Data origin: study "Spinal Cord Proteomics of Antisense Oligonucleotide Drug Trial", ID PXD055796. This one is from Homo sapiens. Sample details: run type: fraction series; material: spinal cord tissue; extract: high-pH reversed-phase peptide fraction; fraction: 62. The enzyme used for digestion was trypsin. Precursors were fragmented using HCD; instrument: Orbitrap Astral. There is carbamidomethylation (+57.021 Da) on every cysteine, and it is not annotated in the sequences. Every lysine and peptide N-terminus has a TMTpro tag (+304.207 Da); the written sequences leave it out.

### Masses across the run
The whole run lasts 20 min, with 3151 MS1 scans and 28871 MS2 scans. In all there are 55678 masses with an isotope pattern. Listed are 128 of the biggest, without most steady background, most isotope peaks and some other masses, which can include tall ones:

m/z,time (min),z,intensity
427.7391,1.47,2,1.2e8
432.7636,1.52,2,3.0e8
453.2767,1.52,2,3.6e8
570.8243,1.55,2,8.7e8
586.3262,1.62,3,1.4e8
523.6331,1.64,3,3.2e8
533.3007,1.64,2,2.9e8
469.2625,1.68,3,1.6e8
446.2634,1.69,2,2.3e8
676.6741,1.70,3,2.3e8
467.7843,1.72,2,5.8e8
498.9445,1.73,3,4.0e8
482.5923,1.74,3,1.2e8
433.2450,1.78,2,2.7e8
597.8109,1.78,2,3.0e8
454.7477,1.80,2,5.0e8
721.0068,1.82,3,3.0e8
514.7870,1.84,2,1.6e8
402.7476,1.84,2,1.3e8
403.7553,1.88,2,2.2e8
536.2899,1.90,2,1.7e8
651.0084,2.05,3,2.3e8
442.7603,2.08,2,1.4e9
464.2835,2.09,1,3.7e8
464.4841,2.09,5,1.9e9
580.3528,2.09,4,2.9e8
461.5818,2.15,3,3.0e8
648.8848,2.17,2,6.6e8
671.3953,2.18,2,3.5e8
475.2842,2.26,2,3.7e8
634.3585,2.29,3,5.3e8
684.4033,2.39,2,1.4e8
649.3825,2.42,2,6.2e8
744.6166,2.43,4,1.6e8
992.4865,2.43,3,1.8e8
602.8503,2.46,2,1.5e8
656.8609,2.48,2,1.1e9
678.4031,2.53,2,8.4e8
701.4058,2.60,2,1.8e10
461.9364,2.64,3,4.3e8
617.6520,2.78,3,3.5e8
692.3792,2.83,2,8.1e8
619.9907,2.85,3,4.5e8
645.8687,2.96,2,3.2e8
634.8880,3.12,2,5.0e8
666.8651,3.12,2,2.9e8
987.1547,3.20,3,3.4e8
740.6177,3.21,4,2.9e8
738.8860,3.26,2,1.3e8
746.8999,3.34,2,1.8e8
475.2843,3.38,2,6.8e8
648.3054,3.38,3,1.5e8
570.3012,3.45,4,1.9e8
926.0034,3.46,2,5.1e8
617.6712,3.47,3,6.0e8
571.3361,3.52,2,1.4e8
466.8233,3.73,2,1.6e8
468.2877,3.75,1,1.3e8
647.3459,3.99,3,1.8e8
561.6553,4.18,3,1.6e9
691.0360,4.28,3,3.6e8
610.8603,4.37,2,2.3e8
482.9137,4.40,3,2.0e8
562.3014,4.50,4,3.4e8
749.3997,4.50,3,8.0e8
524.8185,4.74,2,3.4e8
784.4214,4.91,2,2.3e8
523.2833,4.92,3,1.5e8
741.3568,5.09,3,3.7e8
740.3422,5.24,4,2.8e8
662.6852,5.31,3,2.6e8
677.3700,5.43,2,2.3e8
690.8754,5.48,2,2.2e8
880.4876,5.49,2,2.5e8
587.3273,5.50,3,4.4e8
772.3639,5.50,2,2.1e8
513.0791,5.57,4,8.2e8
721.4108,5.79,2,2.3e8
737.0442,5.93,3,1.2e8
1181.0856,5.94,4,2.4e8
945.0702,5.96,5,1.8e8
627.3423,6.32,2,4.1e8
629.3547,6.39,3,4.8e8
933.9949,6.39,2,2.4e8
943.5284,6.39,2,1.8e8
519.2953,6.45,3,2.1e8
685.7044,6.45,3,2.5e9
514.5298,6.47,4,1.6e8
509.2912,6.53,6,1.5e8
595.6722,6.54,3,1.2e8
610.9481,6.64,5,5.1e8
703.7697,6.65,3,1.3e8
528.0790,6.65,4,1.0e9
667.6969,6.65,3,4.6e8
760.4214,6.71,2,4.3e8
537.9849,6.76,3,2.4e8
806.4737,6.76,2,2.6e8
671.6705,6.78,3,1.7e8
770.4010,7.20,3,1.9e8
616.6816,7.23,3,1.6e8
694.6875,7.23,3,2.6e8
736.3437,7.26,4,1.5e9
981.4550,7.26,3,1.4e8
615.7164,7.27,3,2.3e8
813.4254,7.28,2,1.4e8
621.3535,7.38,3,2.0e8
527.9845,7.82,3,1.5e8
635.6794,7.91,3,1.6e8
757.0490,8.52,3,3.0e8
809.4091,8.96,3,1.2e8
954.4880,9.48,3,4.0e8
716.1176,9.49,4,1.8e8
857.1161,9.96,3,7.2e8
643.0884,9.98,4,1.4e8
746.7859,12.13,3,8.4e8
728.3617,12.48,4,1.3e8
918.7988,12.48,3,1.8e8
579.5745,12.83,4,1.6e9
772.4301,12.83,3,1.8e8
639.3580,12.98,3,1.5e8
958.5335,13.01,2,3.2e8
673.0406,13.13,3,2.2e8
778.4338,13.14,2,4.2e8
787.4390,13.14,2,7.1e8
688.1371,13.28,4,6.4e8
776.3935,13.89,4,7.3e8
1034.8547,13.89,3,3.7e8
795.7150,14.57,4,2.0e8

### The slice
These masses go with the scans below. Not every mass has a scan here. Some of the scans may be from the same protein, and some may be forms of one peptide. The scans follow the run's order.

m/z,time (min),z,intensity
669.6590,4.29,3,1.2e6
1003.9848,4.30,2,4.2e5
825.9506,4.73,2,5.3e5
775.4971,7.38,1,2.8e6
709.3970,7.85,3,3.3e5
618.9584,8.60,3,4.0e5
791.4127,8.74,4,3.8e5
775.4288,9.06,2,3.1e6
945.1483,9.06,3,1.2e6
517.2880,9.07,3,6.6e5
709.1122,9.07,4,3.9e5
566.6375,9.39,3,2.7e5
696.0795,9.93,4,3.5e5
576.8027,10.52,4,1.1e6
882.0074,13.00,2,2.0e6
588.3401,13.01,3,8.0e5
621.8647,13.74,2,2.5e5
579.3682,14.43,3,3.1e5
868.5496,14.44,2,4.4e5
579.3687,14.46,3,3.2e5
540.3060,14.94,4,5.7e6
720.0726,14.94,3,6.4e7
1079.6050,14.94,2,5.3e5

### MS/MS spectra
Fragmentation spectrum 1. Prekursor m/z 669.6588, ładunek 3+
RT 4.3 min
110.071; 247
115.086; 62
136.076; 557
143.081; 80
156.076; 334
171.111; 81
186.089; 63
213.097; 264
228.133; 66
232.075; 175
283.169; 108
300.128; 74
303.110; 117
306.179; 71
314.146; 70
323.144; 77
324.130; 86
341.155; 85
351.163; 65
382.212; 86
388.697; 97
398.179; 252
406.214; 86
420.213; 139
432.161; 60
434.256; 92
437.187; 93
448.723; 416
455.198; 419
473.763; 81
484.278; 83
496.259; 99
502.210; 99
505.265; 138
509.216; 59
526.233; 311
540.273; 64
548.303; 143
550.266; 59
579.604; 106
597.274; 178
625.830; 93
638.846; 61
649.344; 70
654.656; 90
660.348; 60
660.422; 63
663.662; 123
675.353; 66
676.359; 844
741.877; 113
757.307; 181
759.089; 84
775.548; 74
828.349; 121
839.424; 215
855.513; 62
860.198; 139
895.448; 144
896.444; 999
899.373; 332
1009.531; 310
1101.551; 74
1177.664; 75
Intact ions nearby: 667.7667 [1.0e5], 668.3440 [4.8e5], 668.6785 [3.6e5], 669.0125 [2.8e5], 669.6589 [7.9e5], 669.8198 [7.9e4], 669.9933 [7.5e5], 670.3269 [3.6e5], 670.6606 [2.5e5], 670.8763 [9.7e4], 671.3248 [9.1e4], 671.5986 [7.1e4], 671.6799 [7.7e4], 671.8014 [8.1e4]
Assigned peaks: 156.08 (y1) | 213.10 (y2) | 341.16 (y3) | 398.18 (y4) | 455.20 (y5) | 526.23 (y6) | 597.27 (y7) | 757.31 (y8) | 828.35 (y9) | 899.37 (y10) | 434.26 (b1) | 548.30 (b3) | 676.36 (b4) | 839.42 (b5) | 896.44 (b6) | 1009.53 (b7) | 323.14 (y3-H2O) | 324.13 (y3-NH3) | 509.22 (y6-NH3) | 663.66 (precursor-H2O+++) | 115.09 (int(AA-CO)) | 143.08 (int(AA)) | 171.11 (int(GL)) | 186.09 (int(GQ)) | 232.08 (int(AC)) | 300.13 (int(GGQG)) | 303.11 (int(AAC)) | 314.15 (int(AGGQ)) | 110.07 (immonium H) | 136.08 (immonium Y)
Proposed sequence: EGGQYGLVAACAAGGQGH
Confidence: 0.99
Source protein: Trifunctional enzyme subunit beta, mitochondrial (HADHB, P55084)

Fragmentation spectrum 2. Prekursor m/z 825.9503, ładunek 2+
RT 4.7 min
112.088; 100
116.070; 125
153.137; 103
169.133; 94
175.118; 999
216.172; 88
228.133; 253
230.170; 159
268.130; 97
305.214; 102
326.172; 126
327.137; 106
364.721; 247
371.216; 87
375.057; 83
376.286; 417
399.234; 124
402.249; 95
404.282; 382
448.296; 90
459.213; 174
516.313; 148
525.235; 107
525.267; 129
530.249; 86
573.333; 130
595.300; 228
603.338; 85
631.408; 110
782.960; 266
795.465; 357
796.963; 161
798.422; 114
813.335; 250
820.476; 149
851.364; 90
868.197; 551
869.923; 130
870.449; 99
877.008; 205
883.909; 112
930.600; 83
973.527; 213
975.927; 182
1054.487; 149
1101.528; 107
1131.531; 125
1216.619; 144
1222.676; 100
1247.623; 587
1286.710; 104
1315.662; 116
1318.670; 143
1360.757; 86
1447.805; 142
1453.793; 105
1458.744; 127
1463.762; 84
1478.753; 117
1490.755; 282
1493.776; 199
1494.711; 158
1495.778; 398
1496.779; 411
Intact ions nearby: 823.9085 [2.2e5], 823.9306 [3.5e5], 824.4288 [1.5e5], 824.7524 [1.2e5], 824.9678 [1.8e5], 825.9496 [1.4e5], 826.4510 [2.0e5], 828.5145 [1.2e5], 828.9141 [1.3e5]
Assigned peaks: 175.12 (y1) | 516.31 (y4) | 573.33 (y5) | 1247.62 (y12) | 404.28 (b1) | 631.41 (b3) | 1131.53 (y11-NH3) | 376.29 (a1) | 228.13 (int(GGL)) | 112.09 (immonium R-NH3) | 305.21 (tag ion)
Proposed sequence: VVQESSSGGLLDR
Confidence: 0.90
Source protein: Glutaminase liver isoform, mitochondrial (GLS2, Q9UI32)

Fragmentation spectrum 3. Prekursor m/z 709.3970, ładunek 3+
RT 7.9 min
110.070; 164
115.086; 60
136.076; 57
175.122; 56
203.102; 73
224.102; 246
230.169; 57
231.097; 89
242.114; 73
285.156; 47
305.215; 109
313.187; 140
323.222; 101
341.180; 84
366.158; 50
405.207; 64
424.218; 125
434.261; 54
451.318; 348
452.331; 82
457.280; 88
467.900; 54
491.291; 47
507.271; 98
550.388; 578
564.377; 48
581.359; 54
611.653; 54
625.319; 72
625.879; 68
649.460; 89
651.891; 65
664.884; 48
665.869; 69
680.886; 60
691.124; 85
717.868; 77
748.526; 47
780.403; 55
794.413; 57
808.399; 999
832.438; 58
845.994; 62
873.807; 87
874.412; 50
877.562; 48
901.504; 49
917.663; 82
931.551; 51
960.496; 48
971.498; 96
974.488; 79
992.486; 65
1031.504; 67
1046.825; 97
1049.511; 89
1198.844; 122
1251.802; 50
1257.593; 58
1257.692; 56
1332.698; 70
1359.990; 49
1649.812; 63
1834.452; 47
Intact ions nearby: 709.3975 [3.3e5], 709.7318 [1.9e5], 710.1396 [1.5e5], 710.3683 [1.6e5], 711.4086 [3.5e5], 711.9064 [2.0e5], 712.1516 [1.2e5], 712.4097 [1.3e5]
Assigned peaks: 451.32 (y1) | 550.39 (y2) | 649.46 (y3) | 748.53 (y4) | 877.56 (y5) | 507.27 (b2) | 808.40 (b5) | 992.49 (b7) | 1049.51 (b8) | 974.49 (b7-H2O) | 1031.50 (b8-H2O) | 780.40 (a5) | 224.10 (int(PSG-H2O)) | 242.11 (int(PSG)) | 341.18 (int(VPSG)) | 305.22 (tag ion)
Proposed sequence: SDSDVPSGVTEVVVK
Confidence: 0.99
Source protein: Clusterin (CLU, P10909)

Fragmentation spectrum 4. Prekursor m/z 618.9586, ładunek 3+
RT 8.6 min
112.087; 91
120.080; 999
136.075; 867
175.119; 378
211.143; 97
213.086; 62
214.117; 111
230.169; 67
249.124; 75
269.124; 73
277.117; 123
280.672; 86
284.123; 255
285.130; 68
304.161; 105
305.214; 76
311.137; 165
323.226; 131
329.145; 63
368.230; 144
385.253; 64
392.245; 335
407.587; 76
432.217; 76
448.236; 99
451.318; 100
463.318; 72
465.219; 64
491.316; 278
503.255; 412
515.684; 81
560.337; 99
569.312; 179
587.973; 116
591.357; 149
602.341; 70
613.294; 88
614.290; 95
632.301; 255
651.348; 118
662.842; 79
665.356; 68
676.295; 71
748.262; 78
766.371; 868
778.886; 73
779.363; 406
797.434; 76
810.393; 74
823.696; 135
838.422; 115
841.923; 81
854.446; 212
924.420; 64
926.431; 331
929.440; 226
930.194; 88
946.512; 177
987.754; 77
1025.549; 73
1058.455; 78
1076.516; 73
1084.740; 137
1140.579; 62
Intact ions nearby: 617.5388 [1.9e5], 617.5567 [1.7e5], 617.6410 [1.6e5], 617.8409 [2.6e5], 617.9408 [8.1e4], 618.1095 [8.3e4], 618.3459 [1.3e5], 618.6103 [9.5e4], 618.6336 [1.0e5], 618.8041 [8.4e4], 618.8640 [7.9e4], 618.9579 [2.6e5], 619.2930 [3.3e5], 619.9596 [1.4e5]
Assigned peaks: 175.12 (y1) | 304.16 (y2) | 432.22 (y3) | 503.26 (y4) | 632.30 (y5) | 779.36 (y6) | 926.43 (y7) | 392.25 (b1) | 491.32 (b2) | 651.35 (b3) | 766.37 (b4) | 929.44 (b5) | 1076.52 (b6) | 614.29 (y5-H2O) | 463.32 (a2) | 613.29 (precursor-NH3+++) | 249.12 (int(FE-CO)) | 277.12 (int(FE)) | 311.14 (int(YF)) | 329.15 (int(EAQ)) | 112.09 (immonium R-NH3) | 120.08 (immonium F) | 136.08 (immonium Y) | 305.21 (tag ion)
Proposed sequence: SVCDYFFEAQER
Confidence: 0.99
Source protein: AP-3 complex subunit mu-2 (AP3M2, P53677)

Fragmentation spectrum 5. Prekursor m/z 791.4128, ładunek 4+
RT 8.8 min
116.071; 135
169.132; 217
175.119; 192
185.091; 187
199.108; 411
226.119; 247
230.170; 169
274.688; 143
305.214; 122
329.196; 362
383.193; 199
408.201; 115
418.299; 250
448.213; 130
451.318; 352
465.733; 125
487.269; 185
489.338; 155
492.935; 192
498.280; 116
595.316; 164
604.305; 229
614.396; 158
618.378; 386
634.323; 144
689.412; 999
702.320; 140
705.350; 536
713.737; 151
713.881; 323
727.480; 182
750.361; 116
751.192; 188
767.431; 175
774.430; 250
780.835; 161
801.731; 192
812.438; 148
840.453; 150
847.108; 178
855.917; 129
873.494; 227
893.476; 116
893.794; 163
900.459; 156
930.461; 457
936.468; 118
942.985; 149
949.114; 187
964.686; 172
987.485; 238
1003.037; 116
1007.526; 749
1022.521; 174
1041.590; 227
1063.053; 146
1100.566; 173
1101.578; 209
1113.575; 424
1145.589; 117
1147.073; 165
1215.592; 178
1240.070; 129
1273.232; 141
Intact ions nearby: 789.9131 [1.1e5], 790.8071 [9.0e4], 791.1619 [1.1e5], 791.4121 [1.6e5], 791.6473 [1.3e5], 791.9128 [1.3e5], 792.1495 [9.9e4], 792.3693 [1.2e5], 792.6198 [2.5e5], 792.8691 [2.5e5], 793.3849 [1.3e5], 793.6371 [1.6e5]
Assigned peaks: 175.12 (y1) | 329.20 (y3) | 604.31 (y6) | 705.35 (y7) | 930.46 (y9) | 465.73 (y9++) | 987.49 (y10) | 1100.57 (y11) | 1215.59 (y12) | 418.30 (b1) | 489.34 (b2) | 618.38 (b3) | 689.41 (b4) | 873.49 (b6) | 1041.59 (b8) | 408.20 (y8-H2O++) | 383.19 (int(PTPS)) | 305.21 (tag ion) | 1101.58 (y11 iso1)
Proposed sequence: LAEAPSPAPTPSPTPVEDLGPQTSTSPGR at M+1
Confidence: 0.99
Source protein: Protein scribble homolog (SCRIB, Q14160)

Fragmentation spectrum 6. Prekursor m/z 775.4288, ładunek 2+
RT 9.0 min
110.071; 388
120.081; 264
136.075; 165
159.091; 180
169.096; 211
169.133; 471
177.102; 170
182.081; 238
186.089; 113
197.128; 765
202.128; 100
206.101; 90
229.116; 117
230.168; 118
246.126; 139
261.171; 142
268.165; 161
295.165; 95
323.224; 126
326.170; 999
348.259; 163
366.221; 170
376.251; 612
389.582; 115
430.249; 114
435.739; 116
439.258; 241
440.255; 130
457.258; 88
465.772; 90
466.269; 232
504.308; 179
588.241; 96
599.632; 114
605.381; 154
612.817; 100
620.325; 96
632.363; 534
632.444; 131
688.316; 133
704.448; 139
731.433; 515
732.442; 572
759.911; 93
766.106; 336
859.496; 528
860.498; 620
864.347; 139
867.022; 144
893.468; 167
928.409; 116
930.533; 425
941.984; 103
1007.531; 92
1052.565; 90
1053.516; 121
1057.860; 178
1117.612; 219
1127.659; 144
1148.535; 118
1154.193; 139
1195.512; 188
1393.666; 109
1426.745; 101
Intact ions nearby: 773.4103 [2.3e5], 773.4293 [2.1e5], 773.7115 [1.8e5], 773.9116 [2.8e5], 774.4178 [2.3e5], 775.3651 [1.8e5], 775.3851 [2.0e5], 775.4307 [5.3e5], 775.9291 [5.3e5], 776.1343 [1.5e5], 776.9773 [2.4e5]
Assigned peaks: 182.08 (y1) | 295.17 (y2) | 620.33 (y5) | 376.25 (b1) | 504.31 (b2) | 632.36 (b3) | 731.43 (b4) | 859.50 (b5) | 930.53 (b6) | 348.26 (a1) | 268.17 (int(APV)) | 326.17 (int(PVE)) | 136.08 (immonium Y)
Proposed sequence: AQQVQAPVELY
Confidence: 0.99
Source protein: Protein-arginine deiminase type-2 (PADI2, Q9Y2J8) (or a close relative)

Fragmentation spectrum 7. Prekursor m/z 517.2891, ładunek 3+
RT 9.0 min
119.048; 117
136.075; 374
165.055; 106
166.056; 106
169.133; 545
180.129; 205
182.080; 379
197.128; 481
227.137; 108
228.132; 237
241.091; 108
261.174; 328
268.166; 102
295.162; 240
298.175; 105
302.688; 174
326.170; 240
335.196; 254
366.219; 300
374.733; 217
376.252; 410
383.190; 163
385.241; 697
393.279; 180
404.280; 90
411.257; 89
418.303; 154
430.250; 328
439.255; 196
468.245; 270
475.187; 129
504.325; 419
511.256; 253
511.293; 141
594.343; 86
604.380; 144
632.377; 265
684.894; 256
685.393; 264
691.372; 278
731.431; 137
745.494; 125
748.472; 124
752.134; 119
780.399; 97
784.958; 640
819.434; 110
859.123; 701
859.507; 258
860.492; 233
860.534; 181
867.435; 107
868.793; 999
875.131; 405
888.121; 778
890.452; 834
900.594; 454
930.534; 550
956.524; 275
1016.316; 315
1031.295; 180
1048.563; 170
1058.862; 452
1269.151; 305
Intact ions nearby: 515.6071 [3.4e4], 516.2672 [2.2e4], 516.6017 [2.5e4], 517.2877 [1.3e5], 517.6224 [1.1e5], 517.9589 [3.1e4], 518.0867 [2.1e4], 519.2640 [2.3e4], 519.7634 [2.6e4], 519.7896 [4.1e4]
The same neutral mass as scan 6, in a different charge state and at about the same time. The peaks in common include scan 6's b1, b3, b4, b5, b6, y1 and y2.
Assigned peaks: 182.08 (y1) | 295.16 (y2) | 691.37 (y6) | 819.43 (y7) | 376.25 (b1) | 632.38 (b3) | 731.43 (b4) | 859.51 (b5) | 930.53 (b6) | 604.38 (a3) | 511.29 (precursor-H2O+++) | 136.08 (immonium Y)
Proposed sequence: AQQVQAPVELY
Confidence: 0.99
Source protein: Protein-arginine deiminase type-2 (PADI2, Q9Y2J8) (or a close relative)

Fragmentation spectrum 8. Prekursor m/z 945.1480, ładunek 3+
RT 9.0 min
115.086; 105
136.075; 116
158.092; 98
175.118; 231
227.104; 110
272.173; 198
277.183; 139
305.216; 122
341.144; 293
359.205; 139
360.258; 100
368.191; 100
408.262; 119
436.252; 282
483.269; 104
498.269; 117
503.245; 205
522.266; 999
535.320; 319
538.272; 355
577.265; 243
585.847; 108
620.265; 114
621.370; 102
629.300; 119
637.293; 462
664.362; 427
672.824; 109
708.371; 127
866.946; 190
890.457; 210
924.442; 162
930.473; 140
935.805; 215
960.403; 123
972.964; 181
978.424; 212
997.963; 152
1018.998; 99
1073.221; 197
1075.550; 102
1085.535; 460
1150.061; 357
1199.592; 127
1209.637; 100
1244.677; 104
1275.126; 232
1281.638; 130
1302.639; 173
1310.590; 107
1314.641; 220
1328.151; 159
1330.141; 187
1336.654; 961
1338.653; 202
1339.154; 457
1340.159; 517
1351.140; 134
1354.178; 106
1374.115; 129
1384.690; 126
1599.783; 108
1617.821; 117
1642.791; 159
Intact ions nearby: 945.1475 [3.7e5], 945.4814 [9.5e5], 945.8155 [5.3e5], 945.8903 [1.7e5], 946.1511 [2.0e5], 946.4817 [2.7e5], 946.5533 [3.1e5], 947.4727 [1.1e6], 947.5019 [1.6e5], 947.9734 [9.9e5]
Assigned peaks: 175.12 (y1) | 272.17 (y2) | 359.21 (y3) | 522.27 (y4) | 637.29 (y5) | 978.42 (y8) | 672.82 (y11++) | 1085.54 (y19++) | 1150.06 (y20++) | 1199.59 (y21++) | 436.25 (b1) | 535.32 (b2) | 664.36 (b3) | 890.46 (b5) | 1075.55 (b7) | 1281.64 (b20++) | 1330.14 (b21++) | 158.09 (y1-NH3) | 620.27 (y5-NH3) | 960.40 (y8-H2O) | 1642.79 (y14-NH3) | 408.26 (a1) | 227.10 (int(EP)) | 341.14 (int(PEN)) | 708.37 (int(PLRPED)) | 136.08 (immonium Y) | 305.22 (tag ion)
Proposed sequence: MVEPENAVTITPLRPEDDYSPR
Confidence: 0.99
Source protein: Protein scribble homolog (SCRIB, Q14160)

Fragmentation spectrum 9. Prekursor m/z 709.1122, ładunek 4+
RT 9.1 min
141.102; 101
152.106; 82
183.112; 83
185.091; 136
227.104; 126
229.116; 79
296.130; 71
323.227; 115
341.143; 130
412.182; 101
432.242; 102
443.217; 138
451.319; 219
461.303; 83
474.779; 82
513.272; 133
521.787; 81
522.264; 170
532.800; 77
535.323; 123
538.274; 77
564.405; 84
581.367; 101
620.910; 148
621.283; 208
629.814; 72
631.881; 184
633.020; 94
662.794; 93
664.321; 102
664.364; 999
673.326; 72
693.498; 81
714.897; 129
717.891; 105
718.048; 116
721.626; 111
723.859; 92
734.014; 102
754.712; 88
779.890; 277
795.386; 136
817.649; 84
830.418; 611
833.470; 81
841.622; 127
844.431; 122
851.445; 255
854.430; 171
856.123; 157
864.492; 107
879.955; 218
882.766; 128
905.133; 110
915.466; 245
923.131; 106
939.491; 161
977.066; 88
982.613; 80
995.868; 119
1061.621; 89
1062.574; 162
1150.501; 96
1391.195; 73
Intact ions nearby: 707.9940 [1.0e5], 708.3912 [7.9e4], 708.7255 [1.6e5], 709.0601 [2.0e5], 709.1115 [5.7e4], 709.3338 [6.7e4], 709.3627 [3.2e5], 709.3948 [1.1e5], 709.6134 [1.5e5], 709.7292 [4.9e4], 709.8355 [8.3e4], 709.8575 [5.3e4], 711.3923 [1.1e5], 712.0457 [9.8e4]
The same neutral mass as scan 8, at another charge and at about the same time. The peaks in common include that scan's b2, b3 and y4.
Assigned peaks: 522.26 (y4) | 779.89 (y13++) | 830.42 (y14++) | 879.96 (y15++) | 915.47 (y16++) | 535.32 (b2) | 664.36 (b3) | 664.32 (y11-NH3++) | 341.14 (int(PEN)) | 412.18 (int(PENA))
Proposed sequence: MVEPENAVTITPLRPEDDYSPR
Confidence: 0.90
Source protein: Protein scribble homolog (SCRIB, Q14160)

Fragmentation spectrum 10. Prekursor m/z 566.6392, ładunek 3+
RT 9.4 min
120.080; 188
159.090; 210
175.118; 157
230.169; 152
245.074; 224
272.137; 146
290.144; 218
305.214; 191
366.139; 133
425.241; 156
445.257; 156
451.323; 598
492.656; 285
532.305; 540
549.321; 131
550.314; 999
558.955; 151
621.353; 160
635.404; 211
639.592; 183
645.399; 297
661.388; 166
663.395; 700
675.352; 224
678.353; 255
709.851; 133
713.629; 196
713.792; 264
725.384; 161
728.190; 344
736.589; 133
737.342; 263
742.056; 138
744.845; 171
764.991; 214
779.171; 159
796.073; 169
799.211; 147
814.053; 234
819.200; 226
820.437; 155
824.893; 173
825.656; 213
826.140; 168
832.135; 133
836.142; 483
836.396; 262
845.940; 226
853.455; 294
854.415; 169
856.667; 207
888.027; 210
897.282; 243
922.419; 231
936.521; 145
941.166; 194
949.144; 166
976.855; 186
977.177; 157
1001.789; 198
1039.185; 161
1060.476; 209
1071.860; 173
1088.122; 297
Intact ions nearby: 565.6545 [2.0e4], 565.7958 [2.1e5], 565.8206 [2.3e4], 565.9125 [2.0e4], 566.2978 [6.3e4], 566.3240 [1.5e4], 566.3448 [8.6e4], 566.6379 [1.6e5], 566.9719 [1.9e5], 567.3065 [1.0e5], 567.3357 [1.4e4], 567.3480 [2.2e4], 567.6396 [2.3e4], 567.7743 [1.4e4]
Assigned peaks: 175.12 (y1) | 290.14 (y2) | 678.35 (y5) | 922.42 (y7) | 550.31 (b3) | 663.40 (b4) | 272.14 (y2-H2O) | 532.31 (b3-H2O) | 635.40 (a4) | 120.08 (immonium F) | 305.21 (tag ion)
Proposed sequence: ASSIIDELFQDR
Confidence: 0.95
Source protein: Clusterin (CLU, P10909)

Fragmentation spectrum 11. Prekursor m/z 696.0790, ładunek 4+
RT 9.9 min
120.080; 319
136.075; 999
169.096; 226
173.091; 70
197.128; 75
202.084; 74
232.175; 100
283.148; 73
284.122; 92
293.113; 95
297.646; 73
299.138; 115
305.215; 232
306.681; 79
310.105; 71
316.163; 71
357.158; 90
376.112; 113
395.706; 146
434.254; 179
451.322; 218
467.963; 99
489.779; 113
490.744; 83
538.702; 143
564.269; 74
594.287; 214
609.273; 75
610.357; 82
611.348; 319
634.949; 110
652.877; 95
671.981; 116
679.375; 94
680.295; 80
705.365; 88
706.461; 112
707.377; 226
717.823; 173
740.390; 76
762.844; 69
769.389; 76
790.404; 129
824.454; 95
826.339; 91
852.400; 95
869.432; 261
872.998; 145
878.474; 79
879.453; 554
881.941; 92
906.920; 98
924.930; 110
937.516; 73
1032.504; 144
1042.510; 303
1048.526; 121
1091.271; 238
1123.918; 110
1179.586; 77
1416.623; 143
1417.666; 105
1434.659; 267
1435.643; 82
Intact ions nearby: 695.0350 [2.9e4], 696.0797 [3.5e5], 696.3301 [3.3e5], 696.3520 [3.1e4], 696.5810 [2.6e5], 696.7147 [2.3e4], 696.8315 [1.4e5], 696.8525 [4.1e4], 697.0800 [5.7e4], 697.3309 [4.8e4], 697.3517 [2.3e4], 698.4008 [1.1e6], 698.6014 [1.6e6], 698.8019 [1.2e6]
Assigned peaks: 451.32 (y1) | 611.35 (y2) | 740.39 (y3) | 869.43 (y4) | 1032.50 (y5) | 1179.59 (y6) | 434.25 (b1) | 594.29 (b2) | 707.38 (b3) | 879.45 (b5) | 1042.51 (b6) | 1434.66 (b9) | 852.40 (y4-NH3) | 790.40 (b4-H2O) | 1416.62 (b9-H2O) | 679.38 (a3) | 169.10 (int(PA)) | 173.09 (int(TA)) | 284.12 (int(DPA)) | 293.11 (int(YE)) | 316.16 (int(PAF)) | 120.08 (immonium F) | 136.08 (immonium Y) | 305.22 (tag ion)
Proposed sequence: ECLTAYYNDPAFYEECK
Confidence: 0.99
Source protein: COX assembly mitochondrial protein homolog (CMC1, Q7Z7K0)

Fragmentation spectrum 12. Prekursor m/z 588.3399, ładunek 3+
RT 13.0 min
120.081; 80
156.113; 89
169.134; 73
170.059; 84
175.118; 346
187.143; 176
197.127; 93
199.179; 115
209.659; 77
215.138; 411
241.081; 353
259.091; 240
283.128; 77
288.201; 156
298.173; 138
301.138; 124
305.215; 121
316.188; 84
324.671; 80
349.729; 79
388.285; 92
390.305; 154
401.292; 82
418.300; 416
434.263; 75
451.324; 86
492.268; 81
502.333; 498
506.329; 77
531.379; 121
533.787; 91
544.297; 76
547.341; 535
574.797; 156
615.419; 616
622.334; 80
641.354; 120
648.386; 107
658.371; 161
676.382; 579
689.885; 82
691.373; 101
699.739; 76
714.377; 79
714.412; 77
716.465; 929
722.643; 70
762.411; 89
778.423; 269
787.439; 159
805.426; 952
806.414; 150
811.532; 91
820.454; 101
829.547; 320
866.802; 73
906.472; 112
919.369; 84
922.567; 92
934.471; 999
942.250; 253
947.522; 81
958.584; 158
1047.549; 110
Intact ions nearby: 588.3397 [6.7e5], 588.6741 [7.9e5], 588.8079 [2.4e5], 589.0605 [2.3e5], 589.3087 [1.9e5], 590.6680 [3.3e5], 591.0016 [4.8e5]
Assigned peaks: 175.12 (y1) | 288.20 (y2) | 401.29 (y3) | 502.33 (y4) | 615.42 (y5) | 716.47 (y6) | 829.55 (y7) | 958.58 (y8) | 418.30 (b1) | 547.34 (b2) | 676.38 (b3) | 805.43 (b4) | 934.47 (b5) | 1047.55 (b6) | 349.73 (y6-H2O++) | 811.53 (y7-H2O) | 658.37 (b3-H2O) | 390.31 (a1) | 648.39 (a3) | 906.47 (a5) | 187.14 (int(LT-CO)) | 197.13 (int(LT-H2O)) | 215.14 (int(LT)) | 241.08 (int(EE-H2O)) | 259.09 (int(EE)) | 298.17 (int(TLT-H2O)) | 316.19 (int(TLT)) | 305.22 (tag ion)
Proposed sequence: IEEEELTLTILR
Confidence: 0.99
Source protein: Protein scribble homolog (SCRIB, Q14160)

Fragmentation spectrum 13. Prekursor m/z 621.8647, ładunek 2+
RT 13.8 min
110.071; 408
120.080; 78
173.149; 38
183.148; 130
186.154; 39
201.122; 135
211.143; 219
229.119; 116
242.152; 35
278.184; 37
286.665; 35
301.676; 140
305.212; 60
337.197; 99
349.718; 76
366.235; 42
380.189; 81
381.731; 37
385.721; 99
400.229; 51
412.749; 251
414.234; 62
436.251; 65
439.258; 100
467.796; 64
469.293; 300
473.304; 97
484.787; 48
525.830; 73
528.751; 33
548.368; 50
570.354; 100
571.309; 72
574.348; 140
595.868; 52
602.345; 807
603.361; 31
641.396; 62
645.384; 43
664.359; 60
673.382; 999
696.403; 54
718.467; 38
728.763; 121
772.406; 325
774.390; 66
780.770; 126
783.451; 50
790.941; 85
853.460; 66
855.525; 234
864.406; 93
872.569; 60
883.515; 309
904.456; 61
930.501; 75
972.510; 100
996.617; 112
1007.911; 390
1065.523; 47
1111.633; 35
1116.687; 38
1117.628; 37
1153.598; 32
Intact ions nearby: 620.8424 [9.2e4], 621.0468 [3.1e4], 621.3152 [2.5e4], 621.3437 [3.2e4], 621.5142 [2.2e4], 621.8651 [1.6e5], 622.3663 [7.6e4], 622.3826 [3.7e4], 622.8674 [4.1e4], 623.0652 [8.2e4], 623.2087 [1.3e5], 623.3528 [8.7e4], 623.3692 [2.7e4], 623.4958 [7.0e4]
Assigned peaks: 602.35 (y5) | 301.68 (y5++) | 673.38 (y6) | 337.20 (y6++) | 385.72 (y7++) | 473.30 (b2) | 570.35 (b3) | 641.40 (b4)
Proposed sequence: APPAALWGR
Confidence: 0.50
Source protein: Rho GTPase-activating protein SYDE1 (SYDE1, Q6ZW31), if the peptide is right

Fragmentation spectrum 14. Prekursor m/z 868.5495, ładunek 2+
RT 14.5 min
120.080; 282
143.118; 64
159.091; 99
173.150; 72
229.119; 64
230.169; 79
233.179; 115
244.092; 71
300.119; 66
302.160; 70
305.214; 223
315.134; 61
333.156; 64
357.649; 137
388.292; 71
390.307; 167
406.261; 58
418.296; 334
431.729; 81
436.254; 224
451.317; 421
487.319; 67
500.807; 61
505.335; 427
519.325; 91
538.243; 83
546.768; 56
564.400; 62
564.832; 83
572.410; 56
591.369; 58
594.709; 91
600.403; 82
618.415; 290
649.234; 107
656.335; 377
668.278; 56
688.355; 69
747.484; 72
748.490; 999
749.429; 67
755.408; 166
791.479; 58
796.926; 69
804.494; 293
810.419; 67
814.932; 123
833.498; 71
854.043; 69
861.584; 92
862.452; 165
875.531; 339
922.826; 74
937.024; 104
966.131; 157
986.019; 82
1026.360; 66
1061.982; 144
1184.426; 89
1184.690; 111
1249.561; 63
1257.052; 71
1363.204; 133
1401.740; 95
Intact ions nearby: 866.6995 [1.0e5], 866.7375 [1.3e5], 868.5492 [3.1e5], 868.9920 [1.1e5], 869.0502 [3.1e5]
Assigned peaks: 451.32 (y1) | 564.40 (y2) | 748.49 (y4) | 861.58 (y5) | 418.30 (b1) | 505.34 (b2) | 618.42 (b3) | 804.49 (b4) | 875.53 (b5) | 487.32 (b2-H2O) | 600.40 (b3-H2O) | 390.31 (a1) | 159.09 (immonium W) | 305.21 (tag ion)
Proposed sequence: LSIWAIPSLK
Confidence: 0.99
Source protein: NBAS subunit of NRZ tethering complex (NBAS, A2RRP1)

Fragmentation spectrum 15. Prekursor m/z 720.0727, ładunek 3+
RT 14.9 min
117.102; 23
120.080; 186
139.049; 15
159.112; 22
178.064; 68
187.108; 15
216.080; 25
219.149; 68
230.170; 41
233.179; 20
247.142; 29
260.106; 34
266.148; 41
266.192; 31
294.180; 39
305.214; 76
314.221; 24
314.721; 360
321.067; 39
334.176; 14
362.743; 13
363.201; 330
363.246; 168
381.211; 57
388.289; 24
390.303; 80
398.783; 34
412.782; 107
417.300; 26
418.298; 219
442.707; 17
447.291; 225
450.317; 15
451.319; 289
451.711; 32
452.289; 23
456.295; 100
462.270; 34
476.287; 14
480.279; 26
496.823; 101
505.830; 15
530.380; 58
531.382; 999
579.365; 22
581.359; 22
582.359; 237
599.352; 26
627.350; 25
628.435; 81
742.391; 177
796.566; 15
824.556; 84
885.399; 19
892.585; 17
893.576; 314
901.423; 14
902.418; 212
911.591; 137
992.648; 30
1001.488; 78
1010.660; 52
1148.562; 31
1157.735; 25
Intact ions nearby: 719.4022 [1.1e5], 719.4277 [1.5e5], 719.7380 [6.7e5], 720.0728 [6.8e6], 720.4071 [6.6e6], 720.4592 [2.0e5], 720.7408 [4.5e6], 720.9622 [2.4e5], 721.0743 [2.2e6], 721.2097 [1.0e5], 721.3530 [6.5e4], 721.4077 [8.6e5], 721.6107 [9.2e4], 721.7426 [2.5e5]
Assigned peaks: 451.32 (y1) | 582.36 (y2) | 742.39 (y3) | 902.42 (y4) | 451.71 (y4++) | 1001.49 (y5) | 1148.56 (y6) | 418.30 (b1) | 531.38 (b2) | 628.44 (b3) | 824.56 (b5) | 911.59 (b6) | 1010.66 (b7) | 1157.74 (b8) | 885.40 (y4-NH3) | 893.58 (b6-H2O) | 992.65 (b7-H2O) | 390.30 (a1) | 796.57 (a5) | 159.11 (int(VS-CO)) | 187.11 (int(VS)) | 219.15 (int(VF-CO)) | 247.14 (int(VF)) | 260.11 (int(VC)) | 294.18 (int(PPV)) | 321.07 (int(CC)) | 334.18 (int(SVF)) | 381.21 (int(PPVS)) | 480.28 (int(PPVSV)) | 627.35 (int(PPVSVF)) | 120.08 (immonium F) | 305.21 (tag ion)
Proposed sequence: ILPPVSVFVCCMK
Confidence: 0.99
Source protein: Protein-arginine deiminase type-2 (PADI2, Q9Y2J8)

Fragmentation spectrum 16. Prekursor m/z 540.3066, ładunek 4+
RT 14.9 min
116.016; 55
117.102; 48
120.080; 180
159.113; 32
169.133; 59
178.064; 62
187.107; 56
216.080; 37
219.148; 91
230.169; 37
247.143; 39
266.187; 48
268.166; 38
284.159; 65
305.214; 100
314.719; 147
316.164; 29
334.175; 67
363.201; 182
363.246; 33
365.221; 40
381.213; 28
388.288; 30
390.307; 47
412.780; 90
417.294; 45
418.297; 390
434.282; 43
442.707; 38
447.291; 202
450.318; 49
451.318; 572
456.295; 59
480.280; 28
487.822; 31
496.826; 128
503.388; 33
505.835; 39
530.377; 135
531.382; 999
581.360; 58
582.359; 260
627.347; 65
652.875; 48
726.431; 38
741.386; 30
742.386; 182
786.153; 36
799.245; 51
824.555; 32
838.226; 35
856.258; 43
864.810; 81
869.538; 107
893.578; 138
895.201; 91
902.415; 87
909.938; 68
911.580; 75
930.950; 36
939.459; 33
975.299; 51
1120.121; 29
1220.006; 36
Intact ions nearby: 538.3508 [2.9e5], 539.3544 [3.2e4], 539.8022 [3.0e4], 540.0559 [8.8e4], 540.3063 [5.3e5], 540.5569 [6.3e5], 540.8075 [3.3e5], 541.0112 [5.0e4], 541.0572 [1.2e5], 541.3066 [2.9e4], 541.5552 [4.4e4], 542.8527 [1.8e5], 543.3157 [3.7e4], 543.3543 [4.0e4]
The same neutral mass as scan 15, at another charge and at about the same time. Shared peaks include that scan's b1, b2, b5, b6, y1, y2, y3 and y4.
Assigned peaks: 451.32 (y1) | 582.36 (y2) | 742.39 (y3) | 902.42 (y4) | 418.30 (b1) | 531.38 (b2) | 824.56 (b5) | 911.58 (b6) | 893.58 (b6-H2O) | 390.31 (a1) | 503.39 (a2) | 159.11 (int(VS-CO)) | 187.11 (int(VS)) | 219.15 (int(VF-CO)) | 247.14 (int(VF)) | 284.16 (int(PVS)) | 316.16 (int(SVF-H2O)) | 334.18 (int(SVF)) | 381.21 (int(PPVS)) | 480.28 (int(PPVSV)) | 627.35 (int(PPVSVF)) | 120.08 (immonium F) | 305.21 (tag ion)
Proposed sequence: ILPPVSVFVCCMK
Confidence: 0.99
Source protein: Protein-arginine deiminase type-2 (PADI2, Q9Y2J8)

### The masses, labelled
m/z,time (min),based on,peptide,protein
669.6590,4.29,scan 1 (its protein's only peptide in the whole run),EGGQYGLVAACAAGGQGH,HADHB (rests on one peptide)
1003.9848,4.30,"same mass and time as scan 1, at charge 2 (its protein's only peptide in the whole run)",EGGQYGLVAACAAGGQGH,HADHB (rests on one peptide)
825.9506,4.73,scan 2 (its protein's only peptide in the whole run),VVQESSSGGLLDR,GLS2 (rests on one peptide)
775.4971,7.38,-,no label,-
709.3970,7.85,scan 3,SDSDVPSGVTEVVVK,CLU
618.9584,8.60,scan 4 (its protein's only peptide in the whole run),SVCDYFFEAQER,AP3M2 (rests on one peptide)
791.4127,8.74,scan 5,LAEAPSPAPTPSPTPVEDLGPQTSTSPGR at M+1,SCRIB
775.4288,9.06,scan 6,AQQVQAPVELY,PADI2 (or a close relative)
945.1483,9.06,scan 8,MVEPENAVTITPLRPEDDYSPR,SCRIB
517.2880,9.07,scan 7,AQQVQAPVELY,PADI2 (or a close relative)
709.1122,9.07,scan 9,MVEPENAVTITPLRPEDDYSPR,SCRIB
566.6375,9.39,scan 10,ASSIIDELFQDR,CLU
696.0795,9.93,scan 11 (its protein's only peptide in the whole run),ECLTAYYNDPAFYEECK,CMC1 (rests on one peptide)
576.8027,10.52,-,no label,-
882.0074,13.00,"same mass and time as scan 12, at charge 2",IEEEELTLTILR,SCRIB
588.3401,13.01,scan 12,IEEEELTLTILR,SCRIB
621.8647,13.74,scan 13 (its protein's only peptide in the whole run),APPAALWGR (uncertain),"SYDE1, if the peptide is right (rests on one peptide)"
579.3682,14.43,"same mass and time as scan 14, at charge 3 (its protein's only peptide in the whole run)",LSIWAIPSLK,NBAS (rests on one peptide)
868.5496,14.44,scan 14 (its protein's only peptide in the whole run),LSIWAIPSLK,NBAS (rests on one peptide)
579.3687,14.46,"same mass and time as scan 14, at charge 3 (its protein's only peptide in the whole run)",LSIWAIPSLK,NBAS (rests on one peptide)
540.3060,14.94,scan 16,ILPPVSVFVCCMK,PADI2
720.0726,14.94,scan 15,ILPPVSVFVCCMK,PADI2
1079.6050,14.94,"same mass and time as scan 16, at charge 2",ILPPVSVFVCCMK,PADI2

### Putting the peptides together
- Scans 3 and 10: 2 peptides of Clusterin (CLU, P10909). These scans cover residues 183-194 and 394-408 of its 449 residues.
- Scans 5, 8, 9 and 12: 3 peptides of Protein scribble homolog (SCRIB, Q14160). These scans cover residues 722-733, 816-837 and 1536-1564 of its 1655 residues.
- Scans 6, 7, 15 and 16: 2 peptides of Protein-arginine deiminase type-2 (PADI2, Q9Y2J8). These scans cover residues 303-315 and 453-463 of its 665 residues. 1 of the peptides could also come from a close relative.